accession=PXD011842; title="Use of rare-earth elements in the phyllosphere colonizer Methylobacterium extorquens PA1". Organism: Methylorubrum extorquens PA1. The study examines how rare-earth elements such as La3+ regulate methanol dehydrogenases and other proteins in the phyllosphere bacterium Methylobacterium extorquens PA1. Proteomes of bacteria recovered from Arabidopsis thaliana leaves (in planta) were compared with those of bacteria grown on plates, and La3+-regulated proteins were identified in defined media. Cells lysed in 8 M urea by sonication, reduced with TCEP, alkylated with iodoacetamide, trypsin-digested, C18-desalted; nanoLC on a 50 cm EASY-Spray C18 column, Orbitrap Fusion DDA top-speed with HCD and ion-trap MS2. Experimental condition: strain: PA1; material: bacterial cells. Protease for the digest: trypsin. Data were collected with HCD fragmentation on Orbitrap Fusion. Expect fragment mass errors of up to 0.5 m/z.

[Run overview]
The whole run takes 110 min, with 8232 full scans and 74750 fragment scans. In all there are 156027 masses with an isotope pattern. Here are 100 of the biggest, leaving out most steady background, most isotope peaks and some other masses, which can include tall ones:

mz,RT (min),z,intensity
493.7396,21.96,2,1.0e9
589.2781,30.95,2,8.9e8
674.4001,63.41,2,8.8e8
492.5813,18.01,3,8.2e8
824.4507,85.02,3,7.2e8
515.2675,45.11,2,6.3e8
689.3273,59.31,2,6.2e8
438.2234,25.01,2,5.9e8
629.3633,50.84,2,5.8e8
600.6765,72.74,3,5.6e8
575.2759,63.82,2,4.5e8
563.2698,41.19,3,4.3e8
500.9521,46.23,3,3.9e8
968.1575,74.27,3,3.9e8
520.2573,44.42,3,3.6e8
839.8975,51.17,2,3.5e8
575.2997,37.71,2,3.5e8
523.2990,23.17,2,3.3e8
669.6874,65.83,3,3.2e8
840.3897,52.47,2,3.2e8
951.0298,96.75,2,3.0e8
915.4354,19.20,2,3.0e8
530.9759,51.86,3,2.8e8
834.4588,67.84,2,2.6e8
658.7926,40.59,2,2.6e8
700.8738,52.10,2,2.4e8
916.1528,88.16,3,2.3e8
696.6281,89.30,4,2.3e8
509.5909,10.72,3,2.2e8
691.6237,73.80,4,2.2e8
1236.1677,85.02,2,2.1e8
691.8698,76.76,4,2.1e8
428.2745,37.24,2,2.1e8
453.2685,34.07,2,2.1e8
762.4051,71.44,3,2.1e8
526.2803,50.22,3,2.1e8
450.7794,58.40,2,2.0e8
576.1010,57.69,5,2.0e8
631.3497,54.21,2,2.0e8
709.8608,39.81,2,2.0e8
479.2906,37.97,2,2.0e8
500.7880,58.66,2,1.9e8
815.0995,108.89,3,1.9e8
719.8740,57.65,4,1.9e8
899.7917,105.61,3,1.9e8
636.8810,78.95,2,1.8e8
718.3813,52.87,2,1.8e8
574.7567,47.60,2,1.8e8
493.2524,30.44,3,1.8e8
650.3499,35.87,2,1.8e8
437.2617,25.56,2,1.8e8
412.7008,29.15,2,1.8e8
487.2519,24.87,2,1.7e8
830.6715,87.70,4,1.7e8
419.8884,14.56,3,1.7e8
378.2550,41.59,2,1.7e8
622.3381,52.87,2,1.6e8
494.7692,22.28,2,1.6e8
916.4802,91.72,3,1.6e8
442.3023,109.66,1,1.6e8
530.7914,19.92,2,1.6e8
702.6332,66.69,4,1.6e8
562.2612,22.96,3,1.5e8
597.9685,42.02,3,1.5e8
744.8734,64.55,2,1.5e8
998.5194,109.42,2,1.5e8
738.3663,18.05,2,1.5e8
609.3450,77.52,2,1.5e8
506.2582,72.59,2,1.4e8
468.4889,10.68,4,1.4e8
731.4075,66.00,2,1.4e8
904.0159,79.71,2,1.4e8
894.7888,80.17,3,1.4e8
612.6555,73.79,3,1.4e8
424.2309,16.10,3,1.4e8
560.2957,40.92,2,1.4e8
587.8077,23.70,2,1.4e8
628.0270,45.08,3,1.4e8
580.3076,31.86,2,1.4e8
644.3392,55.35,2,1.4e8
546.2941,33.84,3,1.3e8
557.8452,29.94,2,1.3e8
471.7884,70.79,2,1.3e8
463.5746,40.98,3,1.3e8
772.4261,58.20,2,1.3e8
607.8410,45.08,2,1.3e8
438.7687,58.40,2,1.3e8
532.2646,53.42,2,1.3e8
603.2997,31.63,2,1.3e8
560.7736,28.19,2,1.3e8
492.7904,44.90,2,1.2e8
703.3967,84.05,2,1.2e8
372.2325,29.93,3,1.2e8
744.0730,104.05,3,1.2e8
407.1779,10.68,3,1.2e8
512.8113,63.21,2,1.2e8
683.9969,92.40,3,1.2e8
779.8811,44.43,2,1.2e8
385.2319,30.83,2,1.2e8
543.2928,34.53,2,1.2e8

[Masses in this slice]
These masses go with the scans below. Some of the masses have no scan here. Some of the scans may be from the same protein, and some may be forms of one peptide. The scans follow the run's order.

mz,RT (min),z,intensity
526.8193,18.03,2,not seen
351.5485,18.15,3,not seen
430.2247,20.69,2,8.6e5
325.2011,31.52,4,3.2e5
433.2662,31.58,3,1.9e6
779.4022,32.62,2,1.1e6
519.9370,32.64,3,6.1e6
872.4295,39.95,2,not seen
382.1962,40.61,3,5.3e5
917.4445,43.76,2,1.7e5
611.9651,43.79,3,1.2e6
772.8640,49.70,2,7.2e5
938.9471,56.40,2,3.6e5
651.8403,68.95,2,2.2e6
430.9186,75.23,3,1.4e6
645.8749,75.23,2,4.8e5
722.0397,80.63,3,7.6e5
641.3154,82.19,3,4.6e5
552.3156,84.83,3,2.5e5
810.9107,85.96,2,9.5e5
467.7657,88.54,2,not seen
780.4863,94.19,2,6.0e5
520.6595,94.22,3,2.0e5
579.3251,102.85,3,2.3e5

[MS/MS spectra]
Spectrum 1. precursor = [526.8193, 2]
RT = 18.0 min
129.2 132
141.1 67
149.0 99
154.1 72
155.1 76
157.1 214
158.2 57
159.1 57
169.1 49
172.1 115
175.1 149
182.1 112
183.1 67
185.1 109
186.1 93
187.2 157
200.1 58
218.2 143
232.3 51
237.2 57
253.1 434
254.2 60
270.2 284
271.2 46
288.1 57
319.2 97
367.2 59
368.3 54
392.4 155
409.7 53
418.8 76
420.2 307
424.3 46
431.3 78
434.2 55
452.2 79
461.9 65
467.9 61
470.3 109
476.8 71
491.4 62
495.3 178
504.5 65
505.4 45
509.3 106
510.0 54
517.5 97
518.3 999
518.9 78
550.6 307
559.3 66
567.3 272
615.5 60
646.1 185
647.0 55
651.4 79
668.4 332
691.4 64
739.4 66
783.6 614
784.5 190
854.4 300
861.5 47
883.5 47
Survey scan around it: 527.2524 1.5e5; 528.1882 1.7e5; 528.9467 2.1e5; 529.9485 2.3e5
Peptide: LRPALAANAR (confidence 99%)
Source protein: Exodeoxyribonuclease 7 large subunit (xseA, A0AAX3WBZ0, Methylorubrum extorquens)
Identified fragments: 157.1 is y1-H2O; 175.1 is y1; 253.1 is b2-NH3; 270.2 is b2; 367.2 is b3; 392.4 is y8++; 420.2 is b4-H2O; 431.3 is y4; 470.3 is y9++; 518.3 is parent-H2O++; 615.5 is y6; 783.6 is y8; 784.5 is y8 M+1; 861.5 is b9-NH3

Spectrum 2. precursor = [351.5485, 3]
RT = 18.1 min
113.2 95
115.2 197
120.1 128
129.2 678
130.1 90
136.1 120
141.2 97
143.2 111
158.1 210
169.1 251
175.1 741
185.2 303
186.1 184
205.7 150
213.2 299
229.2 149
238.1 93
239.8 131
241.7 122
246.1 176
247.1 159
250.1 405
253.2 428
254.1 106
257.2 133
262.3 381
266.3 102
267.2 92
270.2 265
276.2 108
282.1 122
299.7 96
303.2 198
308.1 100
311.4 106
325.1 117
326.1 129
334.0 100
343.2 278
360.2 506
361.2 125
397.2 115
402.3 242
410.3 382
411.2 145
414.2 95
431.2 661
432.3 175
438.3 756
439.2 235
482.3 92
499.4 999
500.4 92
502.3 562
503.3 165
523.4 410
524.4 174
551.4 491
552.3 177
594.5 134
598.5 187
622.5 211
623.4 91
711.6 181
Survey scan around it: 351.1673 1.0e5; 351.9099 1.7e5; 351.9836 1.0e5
Same neutral mass as scan 1, in a different charge state and at about the same time. Shared peaks include scan 1's b2, y1 and y4.
Peptide: LRPALAANAR (confidence 99%)
Source protein: Exodeoxyribonuclease 7 large subunit (xseA, A0AAX3WBZ0, Methylorubrum extorquens)
Identified fragments: 158.1 is y1-NH3; 175.1 is y1; 229.2 is y2-NH3; 246.1 is y2; 253.2 is b2-NH3; 270.2 is b2; 276.2 is b5++; 343.2 is y3-NH3; 360.2 is y3; 361.2 is y3 M+1; 414.2 is y4-NH3; 431.2 is y4; 432.3 is y4 M+1; 438.3 is b4; 439.2 is b4 M+1; 502.3 is y5; 503.3 is y5 M+1; 551.4 is b5; 552.3 is b5 M+1; 622.5 is b6; 623.4 is b6 M+1

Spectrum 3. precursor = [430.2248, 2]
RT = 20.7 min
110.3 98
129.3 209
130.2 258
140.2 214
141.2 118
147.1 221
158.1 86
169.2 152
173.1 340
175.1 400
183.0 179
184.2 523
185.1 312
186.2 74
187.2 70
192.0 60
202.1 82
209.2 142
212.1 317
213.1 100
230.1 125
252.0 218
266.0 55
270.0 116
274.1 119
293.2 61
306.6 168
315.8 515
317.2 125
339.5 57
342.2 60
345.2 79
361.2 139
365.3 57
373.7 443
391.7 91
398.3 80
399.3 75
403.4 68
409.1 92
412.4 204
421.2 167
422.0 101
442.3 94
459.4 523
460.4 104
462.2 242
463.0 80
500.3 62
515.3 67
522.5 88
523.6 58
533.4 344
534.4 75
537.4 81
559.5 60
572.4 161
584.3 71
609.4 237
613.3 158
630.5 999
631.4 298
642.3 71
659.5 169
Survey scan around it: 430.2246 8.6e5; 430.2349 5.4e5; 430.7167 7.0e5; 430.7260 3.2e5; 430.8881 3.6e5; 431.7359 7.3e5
Peptide: QTPATWR (confidence 99%)
Source protein: AsmA-like C-terminal domain-containing protein (KEC54_18655, A0AAX3WAH9, Methylorubrum extorquens)
Identified fragments: 158.1 is y1-NH3; 175.1 is y1; 202.1 is a2; 212.1 is b2-H2O; 230.1 is b2; 315.8 is y5++; 361.2 is y2; 398.3 is b4; 421.2 is parent-H2O++; 462.2 is y3; 515.3 is y4-H2O; 533.4 is y4; 534.4 is y4 M+1; 613.3 is y5-NH3; 630.5 is y5; 631.4 is y5 M+1

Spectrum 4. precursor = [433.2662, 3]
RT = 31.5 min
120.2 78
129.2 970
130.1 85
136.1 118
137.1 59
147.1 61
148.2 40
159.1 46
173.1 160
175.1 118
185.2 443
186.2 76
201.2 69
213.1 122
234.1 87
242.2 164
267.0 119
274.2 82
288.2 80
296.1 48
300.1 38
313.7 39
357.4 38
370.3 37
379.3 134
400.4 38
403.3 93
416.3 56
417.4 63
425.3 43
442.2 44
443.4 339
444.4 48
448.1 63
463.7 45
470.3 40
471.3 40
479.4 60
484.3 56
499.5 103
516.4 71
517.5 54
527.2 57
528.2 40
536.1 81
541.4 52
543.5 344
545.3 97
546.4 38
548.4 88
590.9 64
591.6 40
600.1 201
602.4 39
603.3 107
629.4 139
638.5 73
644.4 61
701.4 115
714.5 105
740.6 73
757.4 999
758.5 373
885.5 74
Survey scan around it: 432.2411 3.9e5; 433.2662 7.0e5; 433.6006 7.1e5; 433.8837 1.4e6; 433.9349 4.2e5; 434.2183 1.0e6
Peptide: VLSLKPDELRK (confidence 99%)
Source protein: AsmA-like C-terminal domain-containing protein (KEC54_18655, A0AAX3WAH9, Methylorubrum extorquens)
Identified fragments: 129.2 is y1-H2O; 147.1 is y1; 185.2 is a2; 213.1 is b2; 300.1 is b3; 379.3 is y6++; 416.3 is y3; 443.4 is y7++; 541.4 is b5; 543.5 is y9++; 545.3 is y4; 546.4 is y4 M+1; 600.1 is y10++; 638.5 is b6; 757.4 is y6; 758.5 is y6 M+1; 885.5 is y7

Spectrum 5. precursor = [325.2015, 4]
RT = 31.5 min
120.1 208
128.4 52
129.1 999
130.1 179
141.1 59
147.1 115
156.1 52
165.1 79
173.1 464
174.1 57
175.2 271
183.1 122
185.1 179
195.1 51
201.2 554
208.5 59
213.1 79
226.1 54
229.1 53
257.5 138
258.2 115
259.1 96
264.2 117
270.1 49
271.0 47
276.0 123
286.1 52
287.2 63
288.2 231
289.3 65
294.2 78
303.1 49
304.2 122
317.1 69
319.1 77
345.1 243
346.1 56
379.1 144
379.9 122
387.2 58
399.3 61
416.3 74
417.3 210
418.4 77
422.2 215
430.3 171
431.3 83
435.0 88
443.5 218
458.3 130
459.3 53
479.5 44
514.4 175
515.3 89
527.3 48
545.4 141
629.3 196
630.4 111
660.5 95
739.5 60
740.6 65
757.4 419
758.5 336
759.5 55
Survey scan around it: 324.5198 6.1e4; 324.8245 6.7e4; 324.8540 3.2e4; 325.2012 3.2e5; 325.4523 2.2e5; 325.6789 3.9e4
Same neutral mass as scan 4, at another charge and at about the same time. Recurring here: scan 4's b2, y1, y3, y4, y6, y6++ and y7++.
Peptide: VLSLKPDELRK (confidence 99%)
Source protein: AsmA-like C-terminal domain-containing protein (KEC54_18655, A0AAX3WAH9, Methylorubrum extorquens)
Identified fragments: 129.1 is y1-H2O; 147.1 is y1; 185.1 is a2; 195.1 is b2-H2O; 213.1 is b2; 286.1 is y2-NH3; 303.1 is y2; 379.1 is y6++; 399.3 is y3-NH3; 416.3 is y3; 443.5 is y7++; 527.3 is y4-H2O; 545.4 is y4; 660.5 is y5; 757.4 is y6

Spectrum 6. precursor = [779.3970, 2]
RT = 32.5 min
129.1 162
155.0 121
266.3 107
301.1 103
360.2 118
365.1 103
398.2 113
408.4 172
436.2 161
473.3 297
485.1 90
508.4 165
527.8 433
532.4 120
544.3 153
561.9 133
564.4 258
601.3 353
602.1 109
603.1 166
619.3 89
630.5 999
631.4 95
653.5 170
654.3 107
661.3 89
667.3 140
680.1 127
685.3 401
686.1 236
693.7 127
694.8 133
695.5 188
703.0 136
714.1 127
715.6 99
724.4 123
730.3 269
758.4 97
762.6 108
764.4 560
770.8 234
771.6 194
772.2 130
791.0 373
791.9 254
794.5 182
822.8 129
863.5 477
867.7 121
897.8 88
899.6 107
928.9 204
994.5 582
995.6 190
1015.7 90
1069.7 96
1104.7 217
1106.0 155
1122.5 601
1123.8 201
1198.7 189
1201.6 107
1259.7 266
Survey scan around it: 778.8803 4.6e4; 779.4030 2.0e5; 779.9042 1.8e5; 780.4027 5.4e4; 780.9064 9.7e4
Peptide: VAQHQMVYGALQGR (confidence 90%)
Source protein: BolA family transcriptional regulator (KEC54_00060, A0A1P8QLZ0, Methylorubrum extorquens)
Identified fragments: 360.2 is y3; 408.4 is a4; 436.2 is b4; 473.3 is y4; 544.3 is y5; 561.9 is y10++; 564.4 is b5; 601.3 is y6; 602.1 is y6 M+1; 630.5 is y11++; 667.3 is a6; 695.5 is b6; 764.4 is y7; 794.5 is b7; 863.5 is y8; 994.5 is y9; 995.6 is y9 M+1; 1122.5 is y10; 1198.7 is b11; 1259.7 is y11

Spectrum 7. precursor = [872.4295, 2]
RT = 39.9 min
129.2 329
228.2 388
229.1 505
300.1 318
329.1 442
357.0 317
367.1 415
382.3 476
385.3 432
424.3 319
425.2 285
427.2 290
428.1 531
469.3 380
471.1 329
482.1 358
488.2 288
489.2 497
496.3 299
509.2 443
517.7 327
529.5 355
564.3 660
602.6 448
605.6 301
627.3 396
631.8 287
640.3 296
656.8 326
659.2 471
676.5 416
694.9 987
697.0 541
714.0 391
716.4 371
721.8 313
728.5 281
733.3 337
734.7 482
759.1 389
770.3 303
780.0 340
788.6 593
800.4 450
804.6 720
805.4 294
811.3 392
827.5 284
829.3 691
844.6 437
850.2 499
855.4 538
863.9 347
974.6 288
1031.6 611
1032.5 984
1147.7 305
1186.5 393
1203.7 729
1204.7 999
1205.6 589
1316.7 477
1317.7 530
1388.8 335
Peptide: GAVEALGDGGLAEDDRAK (confidence 99%)
Source protein: AsmA-like C-terminal domain-containing protein (KEC54_18655, A0AAX3WAH9, Methylorubrum extorquens)
Identified fragments: 129.2 is b2; 228.2 is b3; 428.1 is b5; 488.2 is y9++; 489.2 is y4; 602.6 is y12++; 659.2 is y13++; 733.3 is y6; 759.1 is y15++; 770.3 is b9; 804.6 is y7; 805.4 is y7 M+1; 827.5 is b10; 863.9 is parent-H2O++; 974.6 is y9; 1031.6 is y10; 1203.7 is y12; 1316.7 is y13

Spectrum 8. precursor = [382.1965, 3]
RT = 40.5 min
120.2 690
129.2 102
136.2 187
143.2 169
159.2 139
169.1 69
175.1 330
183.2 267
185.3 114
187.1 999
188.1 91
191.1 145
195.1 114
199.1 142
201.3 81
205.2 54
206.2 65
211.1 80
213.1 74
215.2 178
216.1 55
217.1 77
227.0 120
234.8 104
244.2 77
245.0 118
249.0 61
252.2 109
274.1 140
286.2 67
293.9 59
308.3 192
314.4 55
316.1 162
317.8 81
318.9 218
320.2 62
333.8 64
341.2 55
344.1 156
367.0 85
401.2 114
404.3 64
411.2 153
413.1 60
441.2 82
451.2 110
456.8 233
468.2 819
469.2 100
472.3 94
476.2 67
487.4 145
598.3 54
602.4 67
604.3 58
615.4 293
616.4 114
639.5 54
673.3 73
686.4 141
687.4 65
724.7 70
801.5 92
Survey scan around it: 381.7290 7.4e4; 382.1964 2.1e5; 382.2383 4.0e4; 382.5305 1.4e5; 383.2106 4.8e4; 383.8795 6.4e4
Peptide: TLEDAFGHVR (confidence 99%)
Source protein: Exodeoxyribonuclease 7 large subunit (xseA, A0AAX3WBZ0, Methylorubrum extorquens)
Identified fragments: 120.2 is immonium F; 175.1 is y1; 187.1 is a2; 215.2 is b2; 234.8 is y4++; 274.1 is y2; 308.3 is y5++; 344.1 is b3 or y6++; 401.2 is y7++; 411.2 is y3; 441.2 is b4-H2O; 456.8 is y8-H2O++; 468.2 is y4; 469.2 is y4 M+1; 598.3 is y5-NH3; 615.4 is y5; 616.4 is y5 M+1; 686.4 is y6; 687.4 is y6 M+1; 801.5 is y7

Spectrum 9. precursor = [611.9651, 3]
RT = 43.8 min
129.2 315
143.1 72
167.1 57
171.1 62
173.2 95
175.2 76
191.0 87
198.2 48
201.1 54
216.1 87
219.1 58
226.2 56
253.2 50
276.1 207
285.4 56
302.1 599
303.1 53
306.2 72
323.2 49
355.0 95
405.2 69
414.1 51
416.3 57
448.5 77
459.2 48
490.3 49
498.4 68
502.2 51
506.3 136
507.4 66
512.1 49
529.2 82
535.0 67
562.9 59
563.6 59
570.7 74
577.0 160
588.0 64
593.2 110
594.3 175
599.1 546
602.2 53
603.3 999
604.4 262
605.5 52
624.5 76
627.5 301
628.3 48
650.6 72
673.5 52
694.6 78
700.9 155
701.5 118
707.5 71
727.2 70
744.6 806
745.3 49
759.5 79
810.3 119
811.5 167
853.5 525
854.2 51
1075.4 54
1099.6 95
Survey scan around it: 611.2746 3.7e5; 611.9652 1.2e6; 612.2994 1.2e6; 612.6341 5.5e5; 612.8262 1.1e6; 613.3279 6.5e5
Peptide: GASMSFGPPKDGVPTETR (confidence 99%)
Source protein: AsmA-like C-terminal domain-containing protein (KEC54_18655, A0AAX3WAH9, Methylorubrum extorquens)
Identified fragments: 129.2 is b2; 175.2 is y1; 198.2 is b3-H2O; 216.1 is b3; 276.1 is y2; 302.1 is y5++; 405.2 is y3; 506.3 is y4; 529.2 is b11-H2O++; 593.2 is y17+++; 599.1 is y11++; 603.3 is y5; 604.4 is y5 M+1; 627.5 is y12++; 700.9 is y13++; 744.6 is y14++; 759.5 is y7; 810.3 is y15++; 853.5 is y16++; 1075.4 is b11; 1099.6 is y10

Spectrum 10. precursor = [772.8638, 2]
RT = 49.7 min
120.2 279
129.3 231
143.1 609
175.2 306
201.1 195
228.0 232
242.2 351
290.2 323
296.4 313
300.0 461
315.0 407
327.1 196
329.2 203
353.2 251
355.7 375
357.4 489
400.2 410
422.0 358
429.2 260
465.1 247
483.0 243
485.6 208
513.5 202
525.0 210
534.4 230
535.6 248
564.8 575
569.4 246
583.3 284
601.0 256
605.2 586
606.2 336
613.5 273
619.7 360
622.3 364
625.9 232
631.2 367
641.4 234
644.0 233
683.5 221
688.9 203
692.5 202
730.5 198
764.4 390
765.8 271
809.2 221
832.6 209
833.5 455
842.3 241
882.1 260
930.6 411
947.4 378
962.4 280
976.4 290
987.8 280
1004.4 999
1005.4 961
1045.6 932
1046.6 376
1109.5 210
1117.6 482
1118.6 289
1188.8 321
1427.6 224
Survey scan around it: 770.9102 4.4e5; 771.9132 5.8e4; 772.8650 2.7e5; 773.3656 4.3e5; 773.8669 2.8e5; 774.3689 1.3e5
Against scan 7, this peptide measures about 199.13 Da lighter. The peaks in common include scan 7's b2 and b3. Shifted by that mass: that scan's y4 to 290.2 (y2 here), y6 to 534.4 (y4 here), y7 to 605.2 (y5 here), y10 to 832.6 (y8 here), y12 to 1004.4 (y10 here).
Peptide: GAVEALGDGGLAEDDR (confidence 99%)
Source protein: AsmA-like C-terminal domain-containing protein (KEC54_18655, A0AAX3WAH9, Methylorubrum extorquens)
Identified fragments: 129.3 is b2; 175.2 is y1; 228.0 is b3; 290.2 is y2; 329.2 is a4; 357.4 is b4; 400.2 is a5; 534.4 is y4; 605.2 is y5; 832.6 is y8; 947.4 is y9; 1004.4 is y10; 1117.6 is y11; 1118.6 is y11 M+1; 1188.8 is y12

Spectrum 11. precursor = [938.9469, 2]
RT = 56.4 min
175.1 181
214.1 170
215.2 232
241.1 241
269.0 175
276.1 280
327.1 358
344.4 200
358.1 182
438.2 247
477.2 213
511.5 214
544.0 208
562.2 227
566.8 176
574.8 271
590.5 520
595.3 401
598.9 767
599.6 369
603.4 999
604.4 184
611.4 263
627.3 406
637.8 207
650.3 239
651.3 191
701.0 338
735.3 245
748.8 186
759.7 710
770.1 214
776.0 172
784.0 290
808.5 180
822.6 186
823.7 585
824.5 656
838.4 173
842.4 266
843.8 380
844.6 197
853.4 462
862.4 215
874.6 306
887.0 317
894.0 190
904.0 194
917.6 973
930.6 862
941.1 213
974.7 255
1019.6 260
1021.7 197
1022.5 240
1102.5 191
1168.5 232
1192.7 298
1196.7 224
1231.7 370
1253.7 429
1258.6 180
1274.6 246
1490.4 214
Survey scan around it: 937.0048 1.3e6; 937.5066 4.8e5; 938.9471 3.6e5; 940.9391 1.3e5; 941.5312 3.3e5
Against scan 9, this peptide measures about 43.01 Da heavier. The peaks in common include scan 9's y1, y2, y5, y7, y11++, y12++, y13++ and y16++.
Peptide: (+43.01)-GASMSFGPPKDGVPTETR (confidence 60%)
Source protein: AsmA-like C-terminal domain-containing protein (KEC54_18655, A0AAX3WAH9, Methylorubrum extorquens), if the peptide is right
Identified fragments: 175.1 is y1; 241.1 is b3-H2O; 276.1 is y2; 477.2 is b5; 598.9 is y11++; 603.4 is y5; 604.4 is y5 M+1; 627.3 is y12++; 701.0 is y13++; 759.7 is y7; 853.4 is y16++; 874.6 is y8; 1196.7 is y11; 1253.7 is y12; 1274.6 is b13

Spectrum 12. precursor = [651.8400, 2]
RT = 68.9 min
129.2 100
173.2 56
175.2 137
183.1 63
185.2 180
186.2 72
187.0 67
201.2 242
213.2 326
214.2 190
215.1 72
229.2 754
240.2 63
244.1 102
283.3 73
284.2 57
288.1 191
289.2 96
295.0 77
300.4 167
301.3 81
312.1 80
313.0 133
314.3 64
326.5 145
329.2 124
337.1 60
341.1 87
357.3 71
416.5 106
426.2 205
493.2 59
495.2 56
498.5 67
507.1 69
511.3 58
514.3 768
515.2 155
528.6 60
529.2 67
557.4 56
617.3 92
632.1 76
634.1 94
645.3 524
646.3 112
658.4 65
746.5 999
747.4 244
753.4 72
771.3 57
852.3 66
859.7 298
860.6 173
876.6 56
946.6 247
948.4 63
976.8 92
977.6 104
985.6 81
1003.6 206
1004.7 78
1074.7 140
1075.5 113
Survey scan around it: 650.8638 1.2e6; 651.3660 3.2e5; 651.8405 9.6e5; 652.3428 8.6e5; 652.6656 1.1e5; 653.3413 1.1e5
Peptide: LDAGSLTMPELR (confidence 99%)
Source protein: AsmA-like C-terminal domain-containing protein (KEC54_18655, A0AAX3WAH9, Methylorubrum extorquens)
Identified fragments: 175.2 is y1; 201.2 is a2; 229.2 is b2; 288.1 is y2; 329.2 is a4; 357.3 is b4; 426.2 is b5-H2O; 514.3 is y4; 515.2 is y4 M+1; 557.4 is b6; 645.3 is y5; 646.3 is y5 M+1; 658.4 is b7; 746.5 is y6; 747.4 is y6 M+1; 859.7 is y7; 860.6 is y7 M+1; 946.6 is y8; 985.6 is y9-H2O; 1003.6 is y9; 1004.7 is y9 M+1; 1074.7 is y10; 1075.5 is y10 M+1

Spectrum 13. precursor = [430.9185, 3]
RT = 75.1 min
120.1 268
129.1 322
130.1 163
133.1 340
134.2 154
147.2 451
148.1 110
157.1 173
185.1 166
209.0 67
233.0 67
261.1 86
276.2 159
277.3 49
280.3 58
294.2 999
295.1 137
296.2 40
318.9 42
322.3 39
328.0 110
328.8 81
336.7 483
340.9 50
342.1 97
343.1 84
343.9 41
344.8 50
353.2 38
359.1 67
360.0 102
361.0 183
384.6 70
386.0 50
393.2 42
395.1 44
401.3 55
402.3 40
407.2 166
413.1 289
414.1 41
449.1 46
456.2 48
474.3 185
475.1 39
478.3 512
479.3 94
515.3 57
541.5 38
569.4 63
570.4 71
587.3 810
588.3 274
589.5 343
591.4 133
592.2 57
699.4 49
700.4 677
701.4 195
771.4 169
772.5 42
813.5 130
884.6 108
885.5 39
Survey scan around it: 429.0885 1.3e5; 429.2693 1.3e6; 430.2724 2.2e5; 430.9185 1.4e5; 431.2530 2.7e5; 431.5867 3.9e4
Peptide: LSRDDLLAIFK (confidence 99%)
Source protein: AsmA-like C-terminal domain-containing protein (KEC54_18655, A0AAX3WAH9, Methylorubrum extorquens)
Identified fragments: 120.1 is immonium F; 129.1 is y1-H2O; 147.2 is y1; 276.2 is y2-H2O; 294.2 is y2; 407.2 is y3 or b7++; 478.3 is y4; 479.3 is y4 M+1; 587.3 is b5; 588.3 is b5 M+1; 589.5 is y10++; 591.4 is y5; 592.2 is y5 M+1; 700.4 is b6; 701.4 is b6 M+1; 813.5 is b7; 884.6 is b8; 885.5 is b8 M+1

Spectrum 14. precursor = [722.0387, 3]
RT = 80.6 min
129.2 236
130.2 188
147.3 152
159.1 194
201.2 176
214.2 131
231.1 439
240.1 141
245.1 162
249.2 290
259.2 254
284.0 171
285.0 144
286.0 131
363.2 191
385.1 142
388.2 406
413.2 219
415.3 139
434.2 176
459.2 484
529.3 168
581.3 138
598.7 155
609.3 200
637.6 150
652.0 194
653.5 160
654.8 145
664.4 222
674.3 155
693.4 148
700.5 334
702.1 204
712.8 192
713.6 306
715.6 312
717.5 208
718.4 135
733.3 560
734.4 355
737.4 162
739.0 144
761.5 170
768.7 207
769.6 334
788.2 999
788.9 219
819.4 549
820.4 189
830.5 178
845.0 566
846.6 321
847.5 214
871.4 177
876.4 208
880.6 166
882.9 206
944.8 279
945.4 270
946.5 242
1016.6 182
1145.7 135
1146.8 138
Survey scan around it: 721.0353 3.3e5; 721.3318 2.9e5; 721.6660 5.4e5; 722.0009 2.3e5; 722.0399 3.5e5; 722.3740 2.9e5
Peptide: EFEALTAEKEGIEGLLASEK (confidence 99%)
Source protein: DNA topoisomerase 4 subunit A (parC, A0A1S1P850, Methylorubrum extorquens)
Identified fragments: 147.3 is y1; 249.2 is a2; 259.2 is b2-H2O or y2-NH3; 363.2 is y3; 388.2 is b3-H2O; 434.2 is y4; 459.2 is b4-H2O; 529.3 is y5-H2O; 637.6 is y12++; 702.1 is y13++; 717.5 is y7; 737.4 is y14++; 788.2 is y15++; 846.6 is y8; 847.5 is y8 M+1; 945.4 is b18++; 1016.6 is y10; 1145.7 is y11

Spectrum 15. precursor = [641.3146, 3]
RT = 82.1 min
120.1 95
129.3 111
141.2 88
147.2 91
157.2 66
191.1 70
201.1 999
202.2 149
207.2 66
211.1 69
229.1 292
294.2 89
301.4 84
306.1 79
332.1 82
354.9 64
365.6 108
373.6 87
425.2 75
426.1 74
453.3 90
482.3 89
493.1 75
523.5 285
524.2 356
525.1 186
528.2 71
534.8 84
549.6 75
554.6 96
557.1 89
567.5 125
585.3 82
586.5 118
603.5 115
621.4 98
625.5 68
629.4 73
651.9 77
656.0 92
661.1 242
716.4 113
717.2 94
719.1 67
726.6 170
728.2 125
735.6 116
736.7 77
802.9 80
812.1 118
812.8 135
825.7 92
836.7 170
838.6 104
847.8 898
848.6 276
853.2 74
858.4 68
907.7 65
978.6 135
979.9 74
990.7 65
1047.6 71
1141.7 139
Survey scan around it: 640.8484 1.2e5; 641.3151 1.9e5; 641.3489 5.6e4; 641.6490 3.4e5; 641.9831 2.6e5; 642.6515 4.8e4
Peptide: DLAGDGDHYAATVISAAFK (confidence 99%)
Source protein: BolA family transcriptional regulator (KEC54_00060, A0A1P8QLZ0, Methylorubrum extorquens)
Identified fragments: 120.1 is immonium F; 129.3 is y1-H2O; 147.2 is y1; 201.1 is a2; 211.1 is b2-H2O; 229.1 is b2; 294.2 is y2; 365.6 is y3; 523.5 is y5; 735.6 is y7; 812.1 is y16++; 836.7 is y8; 838.6 is y17-H2O++; 847.8 is y17++; 907.7 is y9; 978.6 is y10; 1141.7 is y11

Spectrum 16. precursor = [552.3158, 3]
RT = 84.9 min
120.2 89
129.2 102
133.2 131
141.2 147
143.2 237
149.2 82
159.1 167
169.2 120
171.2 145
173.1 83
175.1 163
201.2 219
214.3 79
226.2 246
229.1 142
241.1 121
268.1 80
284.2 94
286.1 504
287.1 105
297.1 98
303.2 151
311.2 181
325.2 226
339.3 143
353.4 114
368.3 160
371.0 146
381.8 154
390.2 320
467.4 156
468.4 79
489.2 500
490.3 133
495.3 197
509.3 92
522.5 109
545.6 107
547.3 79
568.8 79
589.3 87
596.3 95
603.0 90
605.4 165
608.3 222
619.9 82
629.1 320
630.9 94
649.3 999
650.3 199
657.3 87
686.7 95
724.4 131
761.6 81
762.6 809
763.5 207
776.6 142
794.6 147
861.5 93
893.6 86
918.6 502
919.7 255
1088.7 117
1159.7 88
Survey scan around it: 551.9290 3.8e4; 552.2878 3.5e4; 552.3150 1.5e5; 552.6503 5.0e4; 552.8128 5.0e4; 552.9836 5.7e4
Peptide: no reliable match

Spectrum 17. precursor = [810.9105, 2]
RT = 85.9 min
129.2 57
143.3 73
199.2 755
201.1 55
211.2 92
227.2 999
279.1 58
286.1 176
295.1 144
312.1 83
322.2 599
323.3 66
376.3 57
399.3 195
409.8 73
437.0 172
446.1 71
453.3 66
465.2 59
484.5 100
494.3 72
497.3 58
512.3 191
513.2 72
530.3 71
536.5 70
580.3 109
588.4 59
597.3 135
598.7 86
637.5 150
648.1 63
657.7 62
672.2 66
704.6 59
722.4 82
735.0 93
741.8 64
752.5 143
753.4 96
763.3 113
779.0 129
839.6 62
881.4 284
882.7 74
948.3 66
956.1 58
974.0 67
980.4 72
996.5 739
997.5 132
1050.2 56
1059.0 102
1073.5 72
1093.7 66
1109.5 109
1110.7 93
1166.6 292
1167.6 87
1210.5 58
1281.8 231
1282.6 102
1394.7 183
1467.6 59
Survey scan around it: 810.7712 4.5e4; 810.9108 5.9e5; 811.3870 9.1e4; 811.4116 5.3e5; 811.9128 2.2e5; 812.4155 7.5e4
Peptide: LLLDGIDEDTVDFR (confidence 99%)
Source protein: DNA topoisomerase 4 subunit A (parC, A0A1S1P850, Methylorubrum extorquens)
Identified fragments: 199.2 is a2; 227.2 is b2; 322.2 is y2; 494.3 is b5-H2O; 512.3 is b5; 513.2 is b5 M+1; 536.5 is y4; 637.5 is y5; 722.4 is b7-H2O; 752.5 is y6; 881.4 is y7; 996.5 is y8; 997.5 is y8 M+1; 1109.5 is y9; 1110.7 is y9 M+1; 1166.6 is y10; 1167.6 is y10 M+1; 1281.8 is y11 or b12-H2O; 1394.7 is y12

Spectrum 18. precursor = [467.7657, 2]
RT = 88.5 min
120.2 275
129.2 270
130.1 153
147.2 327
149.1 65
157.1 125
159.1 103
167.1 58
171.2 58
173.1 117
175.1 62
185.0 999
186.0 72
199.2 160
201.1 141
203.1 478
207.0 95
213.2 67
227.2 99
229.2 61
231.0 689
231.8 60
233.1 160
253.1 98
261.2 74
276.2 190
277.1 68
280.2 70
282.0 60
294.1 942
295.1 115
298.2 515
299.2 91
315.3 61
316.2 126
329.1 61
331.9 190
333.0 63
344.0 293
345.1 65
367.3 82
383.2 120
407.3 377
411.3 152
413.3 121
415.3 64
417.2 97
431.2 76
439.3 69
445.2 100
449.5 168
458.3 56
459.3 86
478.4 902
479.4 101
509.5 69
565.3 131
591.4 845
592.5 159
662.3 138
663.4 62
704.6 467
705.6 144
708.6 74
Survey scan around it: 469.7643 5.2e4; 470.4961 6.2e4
Compared with scan 13, the neutral mass is about 356.22 Da lighter. The peaks in common include scan 13's y1, y2, y4 and y5. Shifted by that mass: that scan's b5 to 231.0 (b2 here), b6 to 344.0 (b3 here).
Peptide: DDLLAIFK (confidence 99%)
Source protein: AsmA-like C-terminal domain-containing protein (KEC54_18655, A0AAX3WAH9, Methylorubrum extorquens)
Identified fragments: 120.2 is immonium F; 129.2 is y1-H2O; 147.2 is y1; 203.1 is a2; 213.2 is b2-H2O; 231.0 is b2; 276.2 is y2-H2O; 294.1 is y2; 316.2 is a3; 344.0 is b3; 407.3 is y3; 439.3 is b4-H2O; 478.4 is y4; 479.4 is y4 M+1; 591.4 is y5; 592.5 is y5 M+1; 704.6 is y6; 705.6 is y6 M+1

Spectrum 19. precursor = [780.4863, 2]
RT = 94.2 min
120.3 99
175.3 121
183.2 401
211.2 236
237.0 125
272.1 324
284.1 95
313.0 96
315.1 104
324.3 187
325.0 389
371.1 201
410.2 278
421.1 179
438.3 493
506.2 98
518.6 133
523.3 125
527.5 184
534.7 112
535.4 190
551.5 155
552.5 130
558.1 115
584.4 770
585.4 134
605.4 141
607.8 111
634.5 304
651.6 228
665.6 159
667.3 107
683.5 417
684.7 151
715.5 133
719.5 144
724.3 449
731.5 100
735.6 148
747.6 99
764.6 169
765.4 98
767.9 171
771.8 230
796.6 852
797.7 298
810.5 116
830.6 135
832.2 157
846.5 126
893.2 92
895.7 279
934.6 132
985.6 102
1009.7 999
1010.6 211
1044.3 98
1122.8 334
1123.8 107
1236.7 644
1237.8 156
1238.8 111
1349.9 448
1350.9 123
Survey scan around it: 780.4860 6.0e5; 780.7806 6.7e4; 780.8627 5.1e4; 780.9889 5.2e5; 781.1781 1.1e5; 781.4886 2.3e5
Peptide: IPLNLNVLVGGVVPR (confidence 99%)
Source protein: DNA topoisomerase 4 subunit A (parC, A0A1S1P850, Methylorubrum extorquens)
Identified fragments: 183.2 is a2; 211.2 is b2; 272.1 is y2; 324.3 is b3; 438.3 is b4; 523.3 is a5; 527.5 is y5; 551.5 is b5; 584.4 is y6; 585.4 is y6 M+1; 665.6 is b6; 683.5 is y7; 724.3 is y14++; 764.6 is b7; 796.6 is y8; 797.7 is y8 M+1; 895.7 is y9; 1009.7 is y10; 1010.6 is y10 M+1; 1122.8 is y11; 1123.8 is y11 M+1; 1236.7 is y12; 1237.8 is y12 M+1; 1349.9 is y13; 1350.9 is y13 M+1

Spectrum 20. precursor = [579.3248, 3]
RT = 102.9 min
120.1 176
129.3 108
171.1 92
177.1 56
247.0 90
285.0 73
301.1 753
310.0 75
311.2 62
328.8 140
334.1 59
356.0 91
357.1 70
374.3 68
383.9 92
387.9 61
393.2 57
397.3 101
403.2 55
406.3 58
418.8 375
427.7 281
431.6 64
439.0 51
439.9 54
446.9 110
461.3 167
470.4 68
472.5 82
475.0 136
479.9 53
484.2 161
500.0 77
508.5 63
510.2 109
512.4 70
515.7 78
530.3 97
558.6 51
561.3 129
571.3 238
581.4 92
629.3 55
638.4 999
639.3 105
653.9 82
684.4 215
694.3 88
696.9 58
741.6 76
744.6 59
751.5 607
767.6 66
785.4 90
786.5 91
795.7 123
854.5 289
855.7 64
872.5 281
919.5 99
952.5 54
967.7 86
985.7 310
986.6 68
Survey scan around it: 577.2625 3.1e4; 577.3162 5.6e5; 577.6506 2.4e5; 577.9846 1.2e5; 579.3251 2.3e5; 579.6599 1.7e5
Peptide: DRLDALTSLLGALSYK (confidence 99%)
Source protein: Exodeoxyribonuclease 7 large subunit (xseA, A0AAX3WBZ0, Methylorubrum extorquens)
Identified fragments: 393.2 is b7++; 397.3 is y3; 427.7 is b8-H2O++; 510.2 is y4; 571.3 is b5; 581.4 is y5; 638.4 is y6; 639.3 is y6 M+1; 684.4 is b6; 751.5 is y7; 785.4 is b7; 786.5 is b15-H2O++; 795.7 is b15++; 854.5 is b8-H2O; 872.5 is b8; 985.7 is b9; 986.6 is b9 M+1

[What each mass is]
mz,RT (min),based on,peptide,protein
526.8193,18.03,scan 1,LRPALAANAR,xseA
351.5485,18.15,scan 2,LRPALAANAR,xseA
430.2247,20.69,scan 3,QTPATWR,AsmA-like C-terminal domain-containing protein (A0AAX3WAH9)
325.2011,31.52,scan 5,VLSLKPDELRK,AsmA-like C-terminal domain-containing protein (A0AAX3WAH9)
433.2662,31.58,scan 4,VLSLKPDELRK,AsmA-like C-terminal domain-containing protein (A0AAX3WAH9)
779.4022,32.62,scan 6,VAQHQMVYGALQGR,BolA family transcriptional regulator (A0A1P8QLZ0)
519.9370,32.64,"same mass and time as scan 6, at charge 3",VAQHQMVYGALQGR,BolA family transcriptional regulator (A0A1P8QLZ0)
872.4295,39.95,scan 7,GAVEALGDGGLAEDDRAK,AsmA-like C-terminal domain-containing protein (A0AAX3WAH9)
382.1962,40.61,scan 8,TLEDAFGHVR,xseA
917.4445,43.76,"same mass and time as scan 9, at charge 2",GASMSFGPPKDGVPTETR,AsmA-like C-terminal domain-containing protein (A0AAX3WAH9)
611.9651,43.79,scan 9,GASMSFGPPKDGVPTETR,AsmA-like C-terminal domain-containing protein (A0AAX3WAH9)
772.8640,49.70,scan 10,GAVEALGDGGLAEDDR,AsmA-like C-terminal domain-containing protein (A0AAX3WAH9)
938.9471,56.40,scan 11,(+43.01)-GASMSFGPPKDGVPTETR (uncertain),"AsmA-like C-terminal domain-containing protein (A0AAX3WAH9), if the peptide is right"
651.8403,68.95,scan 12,LDAGSLTMPELR,AsmA-like C-terminal domain-containing protein (A0AAX3WAH9)
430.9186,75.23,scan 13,LSRDDLLAIFK,AsmA-like C-terminal domain-containing protein (A0AAX3WAH9)
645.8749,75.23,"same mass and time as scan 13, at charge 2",LSRDDLLAIFK,AsmA-like C-terminal domain-containing protein (A0AAX3WAH9)
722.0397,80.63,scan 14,EFEALTAEKEGIEGLLASEK,parC
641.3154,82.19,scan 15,DLAGDGDHYAATVISAAFK,BolA family transcriptional regulator (A0A1P8QLZ0)
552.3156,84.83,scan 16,not assigned,-
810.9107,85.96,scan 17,LLLDGIDEDTVDFR,parC
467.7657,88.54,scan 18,DDLLAIFK,AsmA-like C-terminal domain-containing protein (A0AAX3WAH9)
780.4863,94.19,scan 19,IPLNLNVLVGGVVPR,parC
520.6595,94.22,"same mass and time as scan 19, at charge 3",IPLNLNVLVGGVVPR,parC
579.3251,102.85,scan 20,DRLDALTSLLGALSYK,xseA

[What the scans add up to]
- Scans 1, 2, 8 and 20: 3 peptides of Exodeoxyribonuclease 7 large subunit (xseA, A0AAX3WBZ0, Methylorubrum extorquens). These scans cover residues 47-56, 355-364 and 413-428 of its 523 residues.
- Scans 3, 4, 5, 7, 9, 10, 12, 13 and 18: 8 peptides of AsmA-like C-terminal domain-containing protein (KEC54_18655, A0AAX3WAH9, Methylorubrum extorquens). These scans cover residues 71-81, 102-113, 226-250, 416-433 and 548-558 of its 632 residues. Scan 11 may belong here too.
- Scans 6 and 15: 2 peptides of BolA family transcriptional regulator (KEC54_00060, A0A1P8QLZ0, Methylorubrum extorquens). These scans cover residues 25-43 and 48-61 of its 78 residues.
- Scans 14, 17 and 19: 3 peptides of DNA topoisomerase 4 subunit A (parC, A0A1S1P850, Methylorubrum extorquens). These scans cover residues 138-151, 335-349 and 446-465 of its 748 residues.